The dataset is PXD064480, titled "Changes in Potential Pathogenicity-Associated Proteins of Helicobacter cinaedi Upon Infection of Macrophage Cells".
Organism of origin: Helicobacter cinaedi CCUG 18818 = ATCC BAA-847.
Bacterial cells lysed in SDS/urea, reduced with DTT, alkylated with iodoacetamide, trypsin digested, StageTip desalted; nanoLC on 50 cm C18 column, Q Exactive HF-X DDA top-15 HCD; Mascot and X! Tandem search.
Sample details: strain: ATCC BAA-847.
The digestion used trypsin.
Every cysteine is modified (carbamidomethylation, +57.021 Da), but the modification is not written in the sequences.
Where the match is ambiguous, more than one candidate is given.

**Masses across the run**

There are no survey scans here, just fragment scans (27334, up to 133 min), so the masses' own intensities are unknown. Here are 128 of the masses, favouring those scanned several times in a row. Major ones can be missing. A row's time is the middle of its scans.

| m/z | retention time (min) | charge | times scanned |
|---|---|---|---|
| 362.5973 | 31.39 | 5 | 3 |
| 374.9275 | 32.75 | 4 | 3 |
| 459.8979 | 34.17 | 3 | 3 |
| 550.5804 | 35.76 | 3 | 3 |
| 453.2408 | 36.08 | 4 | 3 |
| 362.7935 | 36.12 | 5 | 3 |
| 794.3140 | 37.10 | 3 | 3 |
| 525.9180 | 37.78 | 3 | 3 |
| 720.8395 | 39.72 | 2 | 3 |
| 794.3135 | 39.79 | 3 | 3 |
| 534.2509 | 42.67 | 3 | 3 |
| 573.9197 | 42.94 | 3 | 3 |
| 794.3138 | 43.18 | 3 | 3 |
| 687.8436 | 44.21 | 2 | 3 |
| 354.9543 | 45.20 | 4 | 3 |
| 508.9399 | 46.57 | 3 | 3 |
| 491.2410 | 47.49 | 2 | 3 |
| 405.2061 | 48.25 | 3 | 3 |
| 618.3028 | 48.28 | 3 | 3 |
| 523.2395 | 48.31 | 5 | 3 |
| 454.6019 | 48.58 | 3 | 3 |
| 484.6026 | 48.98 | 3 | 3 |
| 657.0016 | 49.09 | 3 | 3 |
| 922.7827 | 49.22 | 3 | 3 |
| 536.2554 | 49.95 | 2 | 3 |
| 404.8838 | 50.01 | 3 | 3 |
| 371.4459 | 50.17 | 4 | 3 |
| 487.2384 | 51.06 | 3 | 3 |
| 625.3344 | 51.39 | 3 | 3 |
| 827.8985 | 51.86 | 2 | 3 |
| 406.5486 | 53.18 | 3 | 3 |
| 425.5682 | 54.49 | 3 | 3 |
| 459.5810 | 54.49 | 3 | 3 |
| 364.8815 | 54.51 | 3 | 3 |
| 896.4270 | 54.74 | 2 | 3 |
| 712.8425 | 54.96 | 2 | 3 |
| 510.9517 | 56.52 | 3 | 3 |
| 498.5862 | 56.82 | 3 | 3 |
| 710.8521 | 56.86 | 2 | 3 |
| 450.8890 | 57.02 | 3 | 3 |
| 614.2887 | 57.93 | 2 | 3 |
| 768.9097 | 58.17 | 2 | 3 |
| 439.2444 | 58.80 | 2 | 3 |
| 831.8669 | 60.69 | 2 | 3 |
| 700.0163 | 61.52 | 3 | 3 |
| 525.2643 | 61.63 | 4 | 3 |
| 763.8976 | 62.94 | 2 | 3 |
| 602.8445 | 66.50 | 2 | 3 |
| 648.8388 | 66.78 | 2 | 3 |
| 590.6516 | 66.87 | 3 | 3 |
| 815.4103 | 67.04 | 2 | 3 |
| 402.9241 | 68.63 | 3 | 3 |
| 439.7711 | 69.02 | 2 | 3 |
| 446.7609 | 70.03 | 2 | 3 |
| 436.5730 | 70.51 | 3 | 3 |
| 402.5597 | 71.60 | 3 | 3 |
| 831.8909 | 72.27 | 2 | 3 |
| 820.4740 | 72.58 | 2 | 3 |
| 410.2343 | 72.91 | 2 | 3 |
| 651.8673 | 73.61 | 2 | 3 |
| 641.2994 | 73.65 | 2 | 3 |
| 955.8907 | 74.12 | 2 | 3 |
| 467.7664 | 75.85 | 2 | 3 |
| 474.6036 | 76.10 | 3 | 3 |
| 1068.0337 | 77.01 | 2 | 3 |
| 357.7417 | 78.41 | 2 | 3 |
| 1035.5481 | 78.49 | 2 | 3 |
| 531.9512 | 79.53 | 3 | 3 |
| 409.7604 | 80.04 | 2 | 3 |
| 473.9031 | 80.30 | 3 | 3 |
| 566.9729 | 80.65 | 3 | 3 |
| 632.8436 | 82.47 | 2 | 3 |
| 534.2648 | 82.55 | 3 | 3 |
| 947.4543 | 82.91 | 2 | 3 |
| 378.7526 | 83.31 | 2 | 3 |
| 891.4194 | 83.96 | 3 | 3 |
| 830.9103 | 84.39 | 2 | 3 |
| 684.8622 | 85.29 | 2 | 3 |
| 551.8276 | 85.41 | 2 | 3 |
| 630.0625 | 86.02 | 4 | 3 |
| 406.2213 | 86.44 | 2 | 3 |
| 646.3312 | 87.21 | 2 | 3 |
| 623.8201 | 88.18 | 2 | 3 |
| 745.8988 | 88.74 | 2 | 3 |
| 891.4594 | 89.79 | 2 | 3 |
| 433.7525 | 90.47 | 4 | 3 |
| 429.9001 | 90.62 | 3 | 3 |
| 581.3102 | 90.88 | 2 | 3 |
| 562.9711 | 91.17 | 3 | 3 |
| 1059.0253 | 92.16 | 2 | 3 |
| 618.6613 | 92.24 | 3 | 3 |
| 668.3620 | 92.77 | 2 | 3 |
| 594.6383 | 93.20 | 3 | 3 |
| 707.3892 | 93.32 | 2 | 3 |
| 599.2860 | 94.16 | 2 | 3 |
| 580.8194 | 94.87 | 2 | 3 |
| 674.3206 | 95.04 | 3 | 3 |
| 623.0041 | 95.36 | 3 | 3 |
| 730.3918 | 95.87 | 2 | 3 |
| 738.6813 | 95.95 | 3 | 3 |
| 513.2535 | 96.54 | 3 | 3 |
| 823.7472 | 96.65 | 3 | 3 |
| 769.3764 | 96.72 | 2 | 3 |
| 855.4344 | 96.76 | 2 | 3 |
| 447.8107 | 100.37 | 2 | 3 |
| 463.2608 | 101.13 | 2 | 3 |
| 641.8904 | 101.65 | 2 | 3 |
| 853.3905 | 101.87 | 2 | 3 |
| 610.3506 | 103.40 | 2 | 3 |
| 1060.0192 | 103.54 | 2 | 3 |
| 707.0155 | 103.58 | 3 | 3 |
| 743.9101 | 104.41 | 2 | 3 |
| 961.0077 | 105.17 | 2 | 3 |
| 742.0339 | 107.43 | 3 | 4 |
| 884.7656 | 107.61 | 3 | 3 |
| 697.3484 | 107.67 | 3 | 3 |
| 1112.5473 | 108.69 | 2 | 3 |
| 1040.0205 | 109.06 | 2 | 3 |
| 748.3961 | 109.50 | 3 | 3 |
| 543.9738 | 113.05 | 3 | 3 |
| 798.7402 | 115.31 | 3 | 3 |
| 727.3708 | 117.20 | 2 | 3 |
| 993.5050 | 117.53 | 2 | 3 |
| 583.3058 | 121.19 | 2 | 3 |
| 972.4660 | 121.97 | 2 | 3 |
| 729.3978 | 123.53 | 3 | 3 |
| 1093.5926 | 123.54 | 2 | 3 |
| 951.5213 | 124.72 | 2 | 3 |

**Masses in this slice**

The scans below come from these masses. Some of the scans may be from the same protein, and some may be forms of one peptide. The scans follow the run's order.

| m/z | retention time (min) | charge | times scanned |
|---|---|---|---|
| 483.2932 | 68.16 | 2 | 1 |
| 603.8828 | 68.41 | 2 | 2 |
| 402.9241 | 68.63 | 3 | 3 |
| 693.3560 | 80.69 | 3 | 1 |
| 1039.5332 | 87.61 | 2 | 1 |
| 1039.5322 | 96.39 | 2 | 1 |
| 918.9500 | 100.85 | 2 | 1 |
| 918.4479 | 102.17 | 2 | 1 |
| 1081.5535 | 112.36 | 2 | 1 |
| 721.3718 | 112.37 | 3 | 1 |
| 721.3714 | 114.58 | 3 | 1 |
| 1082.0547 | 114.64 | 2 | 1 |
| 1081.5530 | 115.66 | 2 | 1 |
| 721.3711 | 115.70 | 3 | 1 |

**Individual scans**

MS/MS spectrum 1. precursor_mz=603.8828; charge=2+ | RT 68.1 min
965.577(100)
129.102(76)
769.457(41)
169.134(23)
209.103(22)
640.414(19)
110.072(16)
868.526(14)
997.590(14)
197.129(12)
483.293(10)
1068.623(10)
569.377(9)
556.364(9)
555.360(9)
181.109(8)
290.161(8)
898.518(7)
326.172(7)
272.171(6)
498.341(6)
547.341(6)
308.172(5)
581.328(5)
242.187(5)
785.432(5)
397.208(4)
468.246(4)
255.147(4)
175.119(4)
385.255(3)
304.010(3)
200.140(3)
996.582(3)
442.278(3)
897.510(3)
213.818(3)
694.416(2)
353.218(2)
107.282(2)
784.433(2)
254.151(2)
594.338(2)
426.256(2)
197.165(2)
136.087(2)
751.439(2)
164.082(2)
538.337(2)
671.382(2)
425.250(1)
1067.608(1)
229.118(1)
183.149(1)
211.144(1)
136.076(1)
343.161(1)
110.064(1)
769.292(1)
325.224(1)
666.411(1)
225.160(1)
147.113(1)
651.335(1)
Annotated peaks:
175.12  y1 +R
272.17  y2 +P
385.26  y3 +L
498.34  y4 +L
569.38  y5 +A
640.41  y6 +A
769.46  y7 +E
868.53  y8 +V
965.58  y9 +P
483.29  y9++
547.34  y10++ +K
242.19  b2 +IK
255.15  y2-NH3
751.44  y7-H2O
426.26  y8-NH3++
538.34  y10-H2O++
225.16  b2-NH3
169.13  int. PV-CO
183.15  int. LP-CO
197.13  int. PV
211.14  int. LP
229.12  int. VE
325.22  int. KPV
326.17  int. PVE
397.21  int. PVEA
468.25  int. PVEAA
581.33  int. PVEAAL
Possible identities:
1. IKPVEAALLPR (very high)
Protein: Lipoprotein (yaeC, A0AAI8QHT6)
Looks chimeric with: HAVINDLPLGR [z=2] - b2 209.10, b3 308.17, y4 442.28, y5 555.36, y7 784.43, y8 897.51, y9 996.58

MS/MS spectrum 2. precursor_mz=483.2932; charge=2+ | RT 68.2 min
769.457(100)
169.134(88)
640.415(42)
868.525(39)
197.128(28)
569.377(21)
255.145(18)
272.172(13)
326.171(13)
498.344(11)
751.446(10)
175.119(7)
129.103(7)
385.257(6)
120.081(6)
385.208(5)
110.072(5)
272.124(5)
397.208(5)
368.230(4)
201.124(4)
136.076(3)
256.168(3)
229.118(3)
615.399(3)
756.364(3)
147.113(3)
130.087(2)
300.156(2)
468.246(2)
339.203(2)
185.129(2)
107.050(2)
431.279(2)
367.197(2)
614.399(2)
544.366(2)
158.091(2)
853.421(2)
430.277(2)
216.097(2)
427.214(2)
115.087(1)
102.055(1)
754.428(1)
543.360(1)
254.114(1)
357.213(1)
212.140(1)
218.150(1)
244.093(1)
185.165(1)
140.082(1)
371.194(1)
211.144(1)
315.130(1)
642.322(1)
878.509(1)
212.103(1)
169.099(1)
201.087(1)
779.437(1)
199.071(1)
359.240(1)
Against scan 1, this peptide measures about 241.18 Da lighter. Shared peaks include scan 1's y1, y2, y3, y4, y5, y6, y7 and y8.
Annotated peaks:
175.12  y1 +R
272.17  y2 +P
385.26  y3 +L
498.34  y4 +L
569.38  y5 +A
640.42  y6 +A
769.46  y7 +E
868.53  y8 +V
197.13  b2 +PV
326.17  b3 +E
397.21  b4 +A
468.25  b5 +A
158.09  y1-NH3
255.15  y2-NH3
368.23  y3-NH3
751.45  y7-H2O
169.13  a2
185.13  int. AL
201.09  int. EA
201.12  int. VE-CO
211.14  int. LP
229.12  int. VE
254.11  int. EAA-H2O
272.12  int. EAA
300.16  int. VEA
371.19  int. VEAA
385.21  int. EAAL
102.06  Imm-E
Possible identities:
1. PVEAALLPR (very high)
Protein: Lipoprotein (yaeC, A0AAI8QHT6)

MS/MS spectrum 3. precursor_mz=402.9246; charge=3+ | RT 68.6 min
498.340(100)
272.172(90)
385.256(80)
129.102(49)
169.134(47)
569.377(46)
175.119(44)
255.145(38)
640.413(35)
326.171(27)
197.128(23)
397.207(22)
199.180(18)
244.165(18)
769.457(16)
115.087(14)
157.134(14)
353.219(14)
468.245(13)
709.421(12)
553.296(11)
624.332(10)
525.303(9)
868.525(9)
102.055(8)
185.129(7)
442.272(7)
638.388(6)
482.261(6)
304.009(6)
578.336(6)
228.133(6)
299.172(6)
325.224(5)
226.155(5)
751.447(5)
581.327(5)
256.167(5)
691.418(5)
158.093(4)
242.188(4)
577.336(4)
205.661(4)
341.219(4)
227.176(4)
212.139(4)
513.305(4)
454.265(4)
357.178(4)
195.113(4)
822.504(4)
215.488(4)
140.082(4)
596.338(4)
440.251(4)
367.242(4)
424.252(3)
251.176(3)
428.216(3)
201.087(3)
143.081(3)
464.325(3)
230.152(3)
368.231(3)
Same neutral mass as scan 1, in a different charge state. Recurring here: scan 1's y1, y2, y3, y4, y5, y6, y7 and y8.
Annotated peaks:
175.12  y1 +R
272.17  y2 +P
385.26  y3 +L
498.34  y4 +L
569.38  y5 +A
640.41  y6 +A
769.46  y7 +E
868.53  y8 +V
242.19  b2 +IK
638.39  b6
709.42  b7 +A
822.50  b8 +L
158.09  y1-NH3
255.15  y2-NH3
367.24  y3-H2O
368.23  y3-NH3
751.45  y7-H2O
691.42  b7-H2O
115.09  int. AA-CO
143.08  int. AA
157.13  int. AL-CO
169.13  int. PV-CO
185.13  int. AL
197.13  int. PV
199.18  int. LL-CO
201.09  int. EA
226.16  int. KP
227.18  int. LL
256.17  int. AAL
325.22  int. KPV
326.17  int. PVE
397.21  int. PVEA
454.27  int. KPVE
468.25  int. PVEAA
581.33  int. PVEAAL
102.06  Imm-E
Possible identities:
1. IKPVEAALLPR (very high)
Protein: Lipoprotein (yaeC, A0AAI8QHT6)

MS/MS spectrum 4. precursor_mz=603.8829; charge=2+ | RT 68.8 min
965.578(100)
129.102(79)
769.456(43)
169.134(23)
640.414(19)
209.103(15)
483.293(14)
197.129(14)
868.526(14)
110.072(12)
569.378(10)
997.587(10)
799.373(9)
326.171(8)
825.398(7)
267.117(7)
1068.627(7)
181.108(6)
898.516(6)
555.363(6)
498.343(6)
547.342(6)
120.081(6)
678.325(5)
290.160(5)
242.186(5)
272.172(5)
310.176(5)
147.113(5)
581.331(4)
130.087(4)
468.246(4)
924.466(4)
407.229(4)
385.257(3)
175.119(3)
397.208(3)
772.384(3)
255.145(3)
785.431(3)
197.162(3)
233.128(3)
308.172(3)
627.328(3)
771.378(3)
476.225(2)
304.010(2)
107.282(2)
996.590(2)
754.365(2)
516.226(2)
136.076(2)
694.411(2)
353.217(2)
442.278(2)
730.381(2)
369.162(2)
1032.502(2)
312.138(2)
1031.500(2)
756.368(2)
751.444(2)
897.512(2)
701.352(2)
Same precursor as scan 1. Shared peaks include that scan's y4, y5, y6, y7, y8, y9, y9++ and y10++.
Annotated peaks:
175.12  y1 +R
272.17  y2 +P
385.26  y3 +L
498.34  y4 +L
569.38  y5 +A
640.41  y6 +A
769.46  y7 +E
868.53  y8 +V
965.58  y9 +P
483.29  y9++
547.34  y10++ +K
242.19  b2 +IK
255.15  y2-NH3
751.44  y7-H2O
169.13  int. PV-CO
197.13  int. PV
326.17  int. PVE
397.21  int. PVEA
468.25  int. PVEAA
581.33  int. PVEAAL
Possible identities:
1. IKPVEAALLPR (very high)
Protein: Lipoprotein (yaeC, A0AAI8QHT6)
Looks chimeric with: HAVINDLPLGR [z=2] - b2 209.10, b3 308.17, y4 442.28, y5 555.36, y8 897.51, y9 996.59

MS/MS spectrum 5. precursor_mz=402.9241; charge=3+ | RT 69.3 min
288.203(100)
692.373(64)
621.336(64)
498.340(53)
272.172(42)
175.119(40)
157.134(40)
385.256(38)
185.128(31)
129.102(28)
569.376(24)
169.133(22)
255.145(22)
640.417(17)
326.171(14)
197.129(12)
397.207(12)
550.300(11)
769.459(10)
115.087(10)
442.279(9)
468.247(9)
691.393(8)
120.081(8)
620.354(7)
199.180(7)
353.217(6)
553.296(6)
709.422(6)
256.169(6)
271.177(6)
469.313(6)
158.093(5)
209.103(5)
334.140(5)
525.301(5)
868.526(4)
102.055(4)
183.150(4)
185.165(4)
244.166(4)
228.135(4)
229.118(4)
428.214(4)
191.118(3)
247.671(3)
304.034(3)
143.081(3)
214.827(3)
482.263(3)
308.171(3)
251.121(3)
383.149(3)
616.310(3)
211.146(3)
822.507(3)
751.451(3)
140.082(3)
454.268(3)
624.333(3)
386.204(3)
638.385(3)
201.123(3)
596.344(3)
The same neutral mass as scan 1, in a different charge state. Recurring here: scan 1's y1, y2, y3, y4, y5, y6, y7 and y8.
Annotated peaks:
175.12  y1 +R
272.17  y2 +P
385.26  y3 +L
498.34  y4 +L
569.38  y5 +A
640.42  y6 +A
769.46  y7 +E
868.53  y8 +V
638.39  b6
709.42  b7 +A
822.51  b8 +L
158.09  y1-NH3
255.15  y2-NH3
751.45  y7-H2O
211.15  b4-NH3++
326.17  int. PVE
397.21  int. PVEA
454.27  int. KPVE
468.25  int. PVEAA
102.06  Imm-E
Possible identities:
1. IKPVEAALLPR (very high)
Protein: Lipoprotein (yaeC, A0AAI8QHT6)

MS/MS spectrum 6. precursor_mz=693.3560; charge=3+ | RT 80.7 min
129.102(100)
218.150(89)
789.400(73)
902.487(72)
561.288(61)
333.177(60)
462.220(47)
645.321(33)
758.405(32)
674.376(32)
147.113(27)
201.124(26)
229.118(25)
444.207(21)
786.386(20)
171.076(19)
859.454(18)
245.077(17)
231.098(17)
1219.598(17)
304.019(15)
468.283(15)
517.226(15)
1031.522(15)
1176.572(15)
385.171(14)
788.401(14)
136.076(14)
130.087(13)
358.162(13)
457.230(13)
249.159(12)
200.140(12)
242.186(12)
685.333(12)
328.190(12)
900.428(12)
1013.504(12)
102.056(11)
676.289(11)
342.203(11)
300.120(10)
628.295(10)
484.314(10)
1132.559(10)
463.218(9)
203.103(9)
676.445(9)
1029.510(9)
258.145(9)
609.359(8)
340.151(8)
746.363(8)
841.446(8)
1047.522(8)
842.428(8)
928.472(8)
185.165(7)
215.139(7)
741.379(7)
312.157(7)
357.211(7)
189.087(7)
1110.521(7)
Annotated peaks:
147.11  y1 +K
218.15  y2 +A
333.18  y3 +N[Deamidated]
462.22  y4 +E
561.29  y5 +V
674.38  y6 +I
789.40  y7 +D
902.49  y8 +L
1031.52  y9 +E
1219.60  y11 +ST
242.19  b2 +LK
357.21  b3 +D
645.32  b6 +SSN
758.41  b7 +L
859.45  b8 +T
1047.52  b10 +ST
1176.57  b11 +E
129.10  y1-H2O
130.09  y1-NH3
200.14  y2-H2O
201.12  y2-NH3
444.21  y4-H2O
1013.50  y9-H2O
628.30  b6-NH3
741.38  b7-NH3
841.45  b8-H2O
842.43  b8-NH3
928.47  b9-H2O
1029.51  b10-H2O
171.08  int. TS-H2O
189.09  int. TS
203.10  int. TE-CO
215.14  int. LT
229.12  int. LD
231.10  int. TE
245.08  int. EN[Deamidated]
328.19  int. DIV
340.15  int. ELD-H2O
342.20  int. LDI
358.16  int. ELD
457.23  int. DIVE
102.06  Imm-E
Possible identities:
1. LKDSSNLTSTELDIVEN[Deamidated]AK (very high)
Protein: Lipoprotein (yaeC, A0AAI8QHT6)

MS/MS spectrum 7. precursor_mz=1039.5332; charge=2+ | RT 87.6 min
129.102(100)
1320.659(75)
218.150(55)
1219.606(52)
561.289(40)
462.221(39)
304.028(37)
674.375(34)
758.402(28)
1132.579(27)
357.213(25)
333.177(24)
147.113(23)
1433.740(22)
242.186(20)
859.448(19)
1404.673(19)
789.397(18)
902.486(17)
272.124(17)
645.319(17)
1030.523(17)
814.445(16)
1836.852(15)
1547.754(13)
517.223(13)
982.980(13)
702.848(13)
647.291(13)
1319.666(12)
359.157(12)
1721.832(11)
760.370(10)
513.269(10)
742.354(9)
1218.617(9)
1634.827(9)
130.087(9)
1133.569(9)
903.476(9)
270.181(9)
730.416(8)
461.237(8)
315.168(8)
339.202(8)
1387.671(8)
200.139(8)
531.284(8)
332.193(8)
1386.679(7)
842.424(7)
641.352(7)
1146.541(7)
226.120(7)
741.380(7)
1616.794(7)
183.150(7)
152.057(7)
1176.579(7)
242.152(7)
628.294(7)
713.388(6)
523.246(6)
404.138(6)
Same neutral mass as scan 6, in a different charge state, but 7 min later. Shared peaks include scan 6's y2, y3, y4, y5, y6, y7, y8 and y11.
Annotated peaks:
147.11  y1 +K
218.15  y2 +A
333.18  y3 +N[Deamidated]
462.22  y4 +E
561.29  y5 +V
674.38  y6 +I
789.40  y7 +D
902.49  y8 +L
1132.58  y10 +TE
1219.61  y11 +S
1320.66  y12 +T
1433.74  y13 +L
1547.75  y14 +N
1634.83  y15 +S
1721.83  y16 +S
1836.85  y17 +D
982.98  y18++ +K
242.19  b2 +LK
357.21  b3 +D
531.28  b5 +SS
645.32  b6 +N
758.40  b7 +L
859.45  b8 +T
1176.58  b11 +STE
1404.67  b13 +LD
702.85  b13++
129.10  y1-H2O
130.09  y1-NH3
200.14  y2-H2O
315.17  y3-H2O
1616.79  y15-H2O
339.20  b3-H2O
513.27  b5-H2O
628.29  b6-NH3
741.38  b7-NH3
842.42  b8-NH3
1386.68  b13-H2O
1387.67  b13-NH3
1030.52  parent-H2O++
Possible identities:
1. LKDSSNLTSTELDIVEN[Deamidated]AK (very high)
Protein: Lipoprotein (yaeC, A0AAI8QHT6)

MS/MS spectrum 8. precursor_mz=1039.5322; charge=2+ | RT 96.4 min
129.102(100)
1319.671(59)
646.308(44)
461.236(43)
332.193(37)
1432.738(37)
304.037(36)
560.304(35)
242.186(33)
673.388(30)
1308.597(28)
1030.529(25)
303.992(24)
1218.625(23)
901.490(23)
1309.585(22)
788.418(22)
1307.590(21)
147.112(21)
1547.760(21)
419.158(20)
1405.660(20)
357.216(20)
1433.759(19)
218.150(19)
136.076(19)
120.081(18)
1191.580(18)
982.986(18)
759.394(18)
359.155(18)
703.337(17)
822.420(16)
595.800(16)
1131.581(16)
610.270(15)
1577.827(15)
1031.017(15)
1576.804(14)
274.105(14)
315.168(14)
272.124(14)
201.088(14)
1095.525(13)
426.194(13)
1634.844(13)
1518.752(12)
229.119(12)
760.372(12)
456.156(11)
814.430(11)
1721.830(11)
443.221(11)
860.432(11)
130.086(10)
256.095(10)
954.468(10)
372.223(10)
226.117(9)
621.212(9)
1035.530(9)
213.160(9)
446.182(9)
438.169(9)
The same precursor as scan 7, but 9 min later. A modification may sit on another residue here, which would move the fragments between the two sites. Recurring here: scan 7's b2, b3, y1, y2, y14, y15, y16 and y18++.
Annotated peaks:
147.11  y1 +K
218.15  y2 +A
332.19  y3 +N
461.24  y4 +E
560.30  y5 +V
673.39  y6 +I
788.42  y7 +D
901.49  y8 +L
1030.53  y9 +E
1131.58  y10 +T
1218.63  y11 +S
1319.67  y12 +T
1432.74  y13 +L
1547.76  y14 +N[Deamidated]
1634.84  y15 +S
1721.83  y16 +S
982.99  y18++ +KD
242.19  b2 +LK
357.22  b3 +D
646.31  b6 +SSN[Deamidated]
759.39  b7 +L
860.43  b8 +T
1405.66  b13
703.34  b13++
1518.75  b14 +I
129.10  y1-H2O
130.09  y1-NH3
315.17  y3-NH3
443.22  y4-H2O
1031.02  parent-NH3++
213.16  int. IV
229.12  int. N[Deamidated]L
Possible identities:
1. LKDSSN[Deamidated]LTSTELDIVENAK (very high)
Protein: Lipoprotein (yaeC, A0AAI8QHT6)

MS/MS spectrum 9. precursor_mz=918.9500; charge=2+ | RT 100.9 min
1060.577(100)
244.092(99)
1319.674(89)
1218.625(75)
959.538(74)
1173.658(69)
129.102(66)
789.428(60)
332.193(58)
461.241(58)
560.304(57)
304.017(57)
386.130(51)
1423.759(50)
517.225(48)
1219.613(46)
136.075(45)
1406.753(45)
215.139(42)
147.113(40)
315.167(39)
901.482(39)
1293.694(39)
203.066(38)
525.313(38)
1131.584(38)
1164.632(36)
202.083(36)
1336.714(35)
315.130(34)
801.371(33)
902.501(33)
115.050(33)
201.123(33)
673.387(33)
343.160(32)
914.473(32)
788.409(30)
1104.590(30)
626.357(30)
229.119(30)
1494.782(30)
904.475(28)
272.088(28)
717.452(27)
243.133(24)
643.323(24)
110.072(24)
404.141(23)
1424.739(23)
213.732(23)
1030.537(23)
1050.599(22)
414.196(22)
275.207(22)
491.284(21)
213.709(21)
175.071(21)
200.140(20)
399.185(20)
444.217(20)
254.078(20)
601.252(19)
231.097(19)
Annotated peaks:
147.11  y1 +K
332.19  y3 +NA
461.24  y4 +E
560.30  y5 +V
673.39  y6 +I
788.41  y7 +D
1030.54  y9 +EL
1131.58  y10 +T
1218.63  y11 +S
1319.67  y12 +T
203.07  b2 +DS
404.14  b4 +SN
517.23  b5 +L
129.10  y1-H2O
200.14  y2-H2O
201.12  y2-NH3
315.17  y3-NH3
444.22  y4-NH3
272.09  b3-H2O
386.13  b4-H2O
601.25  b6-NH3
175.07  a2
315.13  int. ENA
343.16  int. VEN
414.20  int. VENA
Possible identities:
1. DSSNLTSTELDIVENAK picked at isotope +1 (very high)
Protein: Lipoprotein (yaeC, A0AAI8QHT6)

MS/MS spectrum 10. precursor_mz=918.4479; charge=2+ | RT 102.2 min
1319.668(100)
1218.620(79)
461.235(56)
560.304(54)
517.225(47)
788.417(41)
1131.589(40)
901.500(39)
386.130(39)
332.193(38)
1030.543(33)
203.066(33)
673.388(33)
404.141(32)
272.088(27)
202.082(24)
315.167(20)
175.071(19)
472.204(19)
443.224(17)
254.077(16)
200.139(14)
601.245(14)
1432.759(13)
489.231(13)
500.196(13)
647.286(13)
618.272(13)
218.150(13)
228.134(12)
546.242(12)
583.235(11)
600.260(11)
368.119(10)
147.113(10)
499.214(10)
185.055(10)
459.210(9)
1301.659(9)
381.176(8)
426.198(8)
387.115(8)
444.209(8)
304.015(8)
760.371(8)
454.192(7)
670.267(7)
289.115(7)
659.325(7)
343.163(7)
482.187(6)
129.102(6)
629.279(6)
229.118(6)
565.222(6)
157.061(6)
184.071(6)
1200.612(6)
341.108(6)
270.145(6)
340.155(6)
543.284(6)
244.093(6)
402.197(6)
Against scan 8, this peptide measures about 242.17 Da lighter. The peaks in common include that scan's y6, y7, y8, y9, y10, y11, y12 and y13. Shifted by that mass: that scan's b6 to 404.14 (b4 here), b7 to 517.23 (b5 here), b8 to 618.27 (b6 here).
Annotated peaks:
147.11  y1 +K
218.15  y2 +A
332.19  y3 +N
461.24  y4 +E
560.30  y5 +V
673.39  y6 +I
788.42  y7 +D
901.50  y8 +L
1030.54  y9 +E
1131.59  y10 +T
1218.62  y11 +S
1319.67  y12 +T
1432.76  y13 +L
203.07  b2 +DS
404.14  b4 +SN
517.23  b5 +L
618.27  b6 +T
129.10  y1-H2O
200.14  y2-H2O
315.17  y3-NH3
443.22  y4-H2O
444.21  y4-NH3
1200.61  y11-H2O
1301.66  y12-H2O
185.06  b2-H2O
272.09  b3-H2O
386.13  b4-H2O
387.12  b4-NH3
499.21  b5-H2O
500.20  b5-NH3
600.26  b6-H2O
601.25  b6-NH3
175.07  a2
489.23  a5
184.07  int. SN-H2O
202.08  int. SN
228.13  int. NL
229.12  int. LD
244.09  int. EN
289.12  int. SSN
343.16  int. VEN
402.20  int. SSNL
459.21  int. TELD
Possible identities:
1. DSSNLTSTELDIVENAK (very high)
Protein: Lipoprotein (yaeC, A0AAI8QHT6)

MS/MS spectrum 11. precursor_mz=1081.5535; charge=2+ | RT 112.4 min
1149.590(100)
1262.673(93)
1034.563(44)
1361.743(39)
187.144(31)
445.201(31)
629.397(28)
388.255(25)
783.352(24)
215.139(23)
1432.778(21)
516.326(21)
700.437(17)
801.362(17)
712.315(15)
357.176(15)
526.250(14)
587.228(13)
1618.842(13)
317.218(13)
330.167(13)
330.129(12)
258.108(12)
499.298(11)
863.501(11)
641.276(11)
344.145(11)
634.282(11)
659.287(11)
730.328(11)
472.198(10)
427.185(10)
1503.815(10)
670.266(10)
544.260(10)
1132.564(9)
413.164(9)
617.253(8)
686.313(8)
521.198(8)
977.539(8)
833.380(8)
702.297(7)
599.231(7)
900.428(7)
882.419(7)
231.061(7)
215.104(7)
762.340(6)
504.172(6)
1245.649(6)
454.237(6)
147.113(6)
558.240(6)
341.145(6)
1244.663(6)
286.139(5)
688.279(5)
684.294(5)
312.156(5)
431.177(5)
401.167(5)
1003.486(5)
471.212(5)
Annotated peaks:
147.11  y1 +K
317.22  y3 +GL
388.26  y4 +A
629.40  y6 +LQ
700.44  y7 +A
863.50  y8 +Y
977.54  y9 +N
1034.56  y10 +G
1149.59  y11 +N[Deamidated]
1262.67  y12 +I
1361.74  y13 +V
1432.78  y14 +A
1503.82  y15 +A
1618.84  y16 +D
215.14  b2 +TL
330.17  b3 +D
544.26  b5 +DV
659.29  b6 +D
730.33  b7 +A
801.36  b8 +A
900.43  b9 +V
1132.56  y11-NH3
1245.65  y12-NH3
312.16  b3-H2O
427.19  b4-H2O
526.25  b5-H2O
641.28  b6-H2O
712.32  b7-H2O
783.35  b8-H2O
882.42  b9-H2O
187.14  a2
215.10  int. DV
231.06  int. DD
258.11  int. DAA
286.14  int. VDA
330.13  int. DDV
344.15  int. LDD
357.18  int. VDAA
401.17  int. DVDA
Possible identities:
1. TLDDVDAAVIN[Deamidated]GNYALQAGLK (very high)
Protein: Lipoprotein (yaeC, A0AAI8QHT6)

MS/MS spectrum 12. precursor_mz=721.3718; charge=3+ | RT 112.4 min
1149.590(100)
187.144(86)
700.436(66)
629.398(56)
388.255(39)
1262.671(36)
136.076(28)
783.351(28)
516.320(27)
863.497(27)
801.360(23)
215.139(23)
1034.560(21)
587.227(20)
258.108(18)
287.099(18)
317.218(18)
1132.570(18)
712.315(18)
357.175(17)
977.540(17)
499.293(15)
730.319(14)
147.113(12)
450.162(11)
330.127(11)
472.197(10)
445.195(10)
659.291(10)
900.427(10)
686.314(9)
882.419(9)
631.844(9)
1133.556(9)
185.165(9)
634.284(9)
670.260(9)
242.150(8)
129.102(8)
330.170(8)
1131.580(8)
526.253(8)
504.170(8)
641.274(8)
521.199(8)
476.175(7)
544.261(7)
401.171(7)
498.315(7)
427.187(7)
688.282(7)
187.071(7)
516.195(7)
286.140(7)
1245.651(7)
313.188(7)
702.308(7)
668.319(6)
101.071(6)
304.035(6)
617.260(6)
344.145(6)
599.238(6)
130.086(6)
Same neutral mass as scan 11, at another charge and at about the same time. Recurring here: that scan's y4, y6, y7, y8, y9, y10, y11 and y12.
Annotated peaks:
147.11  y1 +K
317.22  y3 +GL
388.26  y4 +A
516.32  y5 +Q
629.40  y6 +L
700.44  y7 +A
863.50  y8 +Y
977.54  y9 +N
1034.56  y10 +G
1149.59  y11 +N[Deamidated]
1262.67  y12 +I
631.84  y12++
215.14  b2 +TL
330.17  b3 +D
445.20  b4 +D
544.26  b5 +V
659.29  b6 +D
730.32  b7 +A
801.36  b8 +A
900.43  b9 +V
129.10  y1-H2O
130.09  y1-NH3
499.29  y5-NH3
1132.57  y11-NH3
1245.65  y12-NH3
427.19  b4-H2O
526.25  b5-H2O
641.27  b6-H2O
712.32  b7-H2O
783.35  b8-H2O
882.42  b9-H2O
187.14  a2
187.07  int. DA
242.15  int. LQ
258.11  int. DAA
286.14  int. VDA
287.10  int. N[Deamidated]GN
313.19  int. ALQ
330.13  int. DDV
344.15  int. LDD
357.18  int. VDAA
450.16  int. N[Deamidated]GNY
101.07  Imm-Q
136.08  Imm-Y
Possible identities:
1. TLDDVDAAVIN[Deamidated]GNYALQAGLK (high)
Protein: Lipoprotein (yaeC, A0AAI8QHT6)

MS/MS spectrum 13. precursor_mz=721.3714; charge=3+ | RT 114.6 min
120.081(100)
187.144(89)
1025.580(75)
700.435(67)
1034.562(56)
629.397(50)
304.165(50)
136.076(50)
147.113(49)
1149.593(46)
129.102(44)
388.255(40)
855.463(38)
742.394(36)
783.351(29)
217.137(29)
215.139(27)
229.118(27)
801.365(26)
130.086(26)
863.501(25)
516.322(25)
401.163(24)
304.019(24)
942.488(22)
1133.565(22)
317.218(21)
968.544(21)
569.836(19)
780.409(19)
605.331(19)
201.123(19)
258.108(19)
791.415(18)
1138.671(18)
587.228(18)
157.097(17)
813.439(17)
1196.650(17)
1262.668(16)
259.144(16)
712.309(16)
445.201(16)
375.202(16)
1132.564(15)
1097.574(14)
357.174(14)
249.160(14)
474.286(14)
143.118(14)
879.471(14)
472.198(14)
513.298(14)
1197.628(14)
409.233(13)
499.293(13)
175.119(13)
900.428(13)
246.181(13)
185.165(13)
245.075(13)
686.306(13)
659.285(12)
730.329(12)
Same neutral mass as scan 11, in a different charge state, but 2 min later. Shared peaks include scan 11's y3, y4, y6, y7, y8, y10, y11 and y12.
Annotated peaks:
147.11  y1 +K
317.22  y3 +GL
388.26  y4 +A
516.32  y5 +Q
629.40  y6 +L
700.44  y7 +A
863.50  y8 +Y
1034.56  y10 +GN
1149.59  y11 +N[Deamidated]
1262.67  y12 +I
215.14  b2 +TL
445.20  b4 +DD
659.29  b6 +VD
730.33  b7 +A
801.37  b8 +A
900.43  b9 +V
129.10  y1-H2O
130.09  y1-NH3
499.29  y5-NH3
1132.56  y11-NH3
712.31  b7-H2O
783.35  b8-H2O
187.14  a2
201.12  int. LD-CO
229.12  int. LD
258.11  int. DAA
357.17  int. VDAA
136.08  Imm-Y
Possible identities:
1. TLDDVDAAVIN[Deamidated]GNYALQAGLK (high)
Protein: Lipoprotein (yaeC, A0AAI8QHT6)

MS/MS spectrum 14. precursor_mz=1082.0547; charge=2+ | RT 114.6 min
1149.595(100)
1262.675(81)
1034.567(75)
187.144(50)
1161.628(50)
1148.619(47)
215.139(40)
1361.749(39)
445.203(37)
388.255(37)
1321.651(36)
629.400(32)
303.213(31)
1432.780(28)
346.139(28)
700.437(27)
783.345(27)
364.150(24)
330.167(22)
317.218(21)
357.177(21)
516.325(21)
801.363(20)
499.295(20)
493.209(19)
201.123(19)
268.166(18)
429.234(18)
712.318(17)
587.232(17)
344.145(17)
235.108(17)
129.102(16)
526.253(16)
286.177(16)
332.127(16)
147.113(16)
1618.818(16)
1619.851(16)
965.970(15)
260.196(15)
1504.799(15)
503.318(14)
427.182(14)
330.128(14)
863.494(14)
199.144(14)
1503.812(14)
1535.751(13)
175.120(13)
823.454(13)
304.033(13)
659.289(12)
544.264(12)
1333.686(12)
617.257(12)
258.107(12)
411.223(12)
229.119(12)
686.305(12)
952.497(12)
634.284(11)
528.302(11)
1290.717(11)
Annotated peaks:
147.11  y1 +K
260.20  y2 +L
317.22  y3 +G
388.26  y4 +A
629.40  y6 +LQ
700.44  y7 +A
863.49  y8 +Y
1034.57  y10 +GN
1149.60  y11 +N[Deamidated]
1262.68  y12 +I
1361.75  y13 +V
1432.78  y14 +A
1503.81  y15 +A
1618.82  y16 +D
215.14  b2 +TL
330.17  b3 +D
544.26  b5 +DV
659.29  b6 +D
801.36  b8 +AA
129.10  y1-H2O
499.30  y5-NH3
965.97  y19-NH3++
427.18  b4-H2O
526.25  b5-H2O
712.32  b7-H2O
783.35  b8-H2O
187.14  a2
201.12  int. LD-CO
229.12  int. LD
235.11  int. YA
258.11  int. DAA
330.13  int. DDV
344.15  int. LDD
357.18  int. VDAA
Possible identities:
1. TLDDVDAAVIN[Deamidated]GNYALQAGLK picked at isotope +1 (high)
Protein: Lipoprotein (yaeC, A0AAI8QHT6)

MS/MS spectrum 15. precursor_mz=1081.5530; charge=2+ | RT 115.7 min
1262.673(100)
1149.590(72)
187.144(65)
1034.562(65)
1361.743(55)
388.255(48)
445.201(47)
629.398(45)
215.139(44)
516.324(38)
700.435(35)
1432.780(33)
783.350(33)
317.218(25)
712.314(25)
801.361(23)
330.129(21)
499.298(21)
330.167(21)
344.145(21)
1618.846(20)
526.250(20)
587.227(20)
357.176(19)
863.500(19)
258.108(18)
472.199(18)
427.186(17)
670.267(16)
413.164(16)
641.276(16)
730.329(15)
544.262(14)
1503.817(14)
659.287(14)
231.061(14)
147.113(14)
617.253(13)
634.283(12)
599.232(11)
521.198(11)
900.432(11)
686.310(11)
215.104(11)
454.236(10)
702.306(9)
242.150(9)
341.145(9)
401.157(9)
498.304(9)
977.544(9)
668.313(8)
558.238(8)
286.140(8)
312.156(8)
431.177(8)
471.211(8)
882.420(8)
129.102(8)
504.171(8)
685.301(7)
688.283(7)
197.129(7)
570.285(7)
The same neutral mass as scan 13, in a different charge state. Shared peaks include scan 13's y3, y4, y6, y7, y8, y10, y11 and y12.
Annotated peaks:
147.11  y1 +K
317.22  y3 +GL
388.26  y4 +A
629.40  y6 +LQ
700.44  y7 +A
863.50  y8 +Y
977.54  y9 +N
1034.56  y10 +G
1149.59  y11 +N[Deamidated]
1262.67  y12 +I
1361.74  y13 +V
1432.78  y14 +A
1503.82  y15 +A
1618.85  y16 +D
215.14  b2 +TL
330.17  b3 +D
544.26  b5 +DV
659.29  b6 +D
730.33  b7 +A
801.36  b8 +A
900.43  b9 +V
129.10  y1-H2O
197.13  b2-H2O
312.16  b3-H2O
427.19  b4-H2O
526.25  b5-H2O
641.28  b6-H2O
712.31  b7-H2O
783.35  b8-H2O
882.42  b9-H2O
187.14  a2
215.10  int. DV
231.06  int. DD
242.15  int. LQ
258.11  int. DAA
286.14  int. VDA
330.13  int. DDV
344.15  int. LDD
357.18  int. VDAA
Possible identities:
1. TLDDVDAAVIN[Deamidated]GNYALQAGLK (very high)
Protein: Lipoprotein (yaeC, A0AAI8QHT6)

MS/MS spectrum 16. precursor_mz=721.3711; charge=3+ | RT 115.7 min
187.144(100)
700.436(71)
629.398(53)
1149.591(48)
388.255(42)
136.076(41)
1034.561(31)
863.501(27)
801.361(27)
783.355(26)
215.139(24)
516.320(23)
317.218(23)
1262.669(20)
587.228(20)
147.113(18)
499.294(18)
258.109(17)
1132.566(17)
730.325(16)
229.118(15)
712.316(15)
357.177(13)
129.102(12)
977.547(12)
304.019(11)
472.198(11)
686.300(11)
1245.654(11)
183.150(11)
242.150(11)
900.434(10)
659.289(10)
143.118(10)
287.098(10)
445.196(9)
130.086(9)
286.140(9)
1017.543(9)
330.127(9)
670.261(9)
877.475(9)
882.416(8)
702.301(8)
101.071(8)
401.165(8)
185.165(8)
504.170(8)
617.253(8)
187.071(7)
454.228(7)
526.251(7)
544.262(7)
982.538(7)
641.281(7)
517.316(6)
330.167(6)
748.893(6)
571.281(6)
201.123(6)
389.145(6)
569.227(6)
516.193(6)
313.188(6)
Same neutral mass as scan 15, at another charge and at about the same time. Shared peaks include scan 15's y4, y6, y7, y8, y9, y10, y11 and y12.
Annotated peaks:
147.11  y1 +K
317.22  y3 +GL
388.26  y4 +A
516.32  y5 +Q
629.40  y6 +L
700.44  y7 +A
863.50  y8 +Y
977.55  y9 +N
1034.56  y10 +G
1149.59  y11 +N[Deamidated]
1262.67  y12 +I
215.14  b2 +TL
330.17  b3 +D
445.20  b4 +D
544.26  b5 +V
659.29  b6 +D
730.33  b7 +A
801.36  b8 +A
900.43  b9 +V
129.10  y1-H2O
130.09  y1-NH3
499.29  y5-NH3
1017.54  y10-NH3
1132.57  y11-NH3
1245.65  y12-NH3
526.25  b5-H2O
641.28  b6-H2O
712.32  b7-H2O
783.36  b8-H2O
882.42  b9-H2O
187.14  a2
187.07  int. DA
201.12  int. LD-CO
229.12  int. LD
242.15  int. LQ
258.11  int. DAA
286.14  int. VDA
287.10  int. N[Deamidated]GN
313.19  int. ALQ
357.18  int. VDAA
401.17  int. DVDA
101.07  Imm-Q
136.08  Imm-Y
Possible identities:
1. TLDDVDAAVIN[Deamidated]GNYALQAGLK (very high)
Protein: Lipoprotein (yaeC, A0AAI8QHT6)

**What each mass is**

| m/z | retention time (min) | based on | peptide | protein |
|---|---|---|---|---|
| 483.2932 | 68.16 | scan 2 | PVEAALLPR | yaeC |
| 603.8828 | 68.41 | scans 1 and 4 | IKPVEAALLPR | yaeC |
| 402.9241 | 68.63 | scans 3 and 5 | IKPVEAALLPR | yaeC |
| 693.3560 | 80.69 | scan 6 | LKDSSNLTSTELDIVEN[Deamidated]AK | yaeC |
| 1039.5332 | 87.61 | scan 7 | LKDSSNLTSTELDIVEN[Deamidated]AK | yaeC |
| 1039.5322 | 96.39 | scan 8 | LKDSSN[Deamidated]LTSTELDIVENAK | yaeC |
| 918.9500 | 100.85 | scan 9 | DSSNLTSTELDIVENAK picked at isotope +1 | yaeC |
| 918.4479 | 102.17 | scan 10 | DSSNLTSTELDIVENAK | yaeC |
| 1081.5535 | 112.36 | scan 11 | TLDDVDAAVIN[Deamidated]GNYALQAGLK | yaeC |
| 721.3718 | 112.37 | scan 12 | TLDDVDAAVIN[Deamidated]GNYALQAGLK | yaeC |
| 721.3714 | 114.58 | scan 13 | TLDDVDAAVIN[Deamidated]GNYALQAGLK | yaeC |
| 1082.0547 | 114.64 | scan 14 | TLDDVDAAVIN[Deamidated]GNYALQAGLK picked at isotope +1 | yaeC |
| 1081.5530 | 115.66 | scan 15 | TLDDVDAAVIN[Deamidated]GNYALQAGLK | yaeC |
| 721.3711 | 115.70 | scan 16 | TLDDVDAAVIN[Deamidated]GNYALQAGLK | yaeC |

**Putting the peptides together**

- Scans 1, 2, 3, 4, 5, 6, 7, 8, 9, 10, 11, 12, 13, 14, 15 and 16: 5 peptides of Lipoprotein (yaeC, A0AAI8QHT6). These scans cover residues 162-180 and 184-215 of its 273 residues.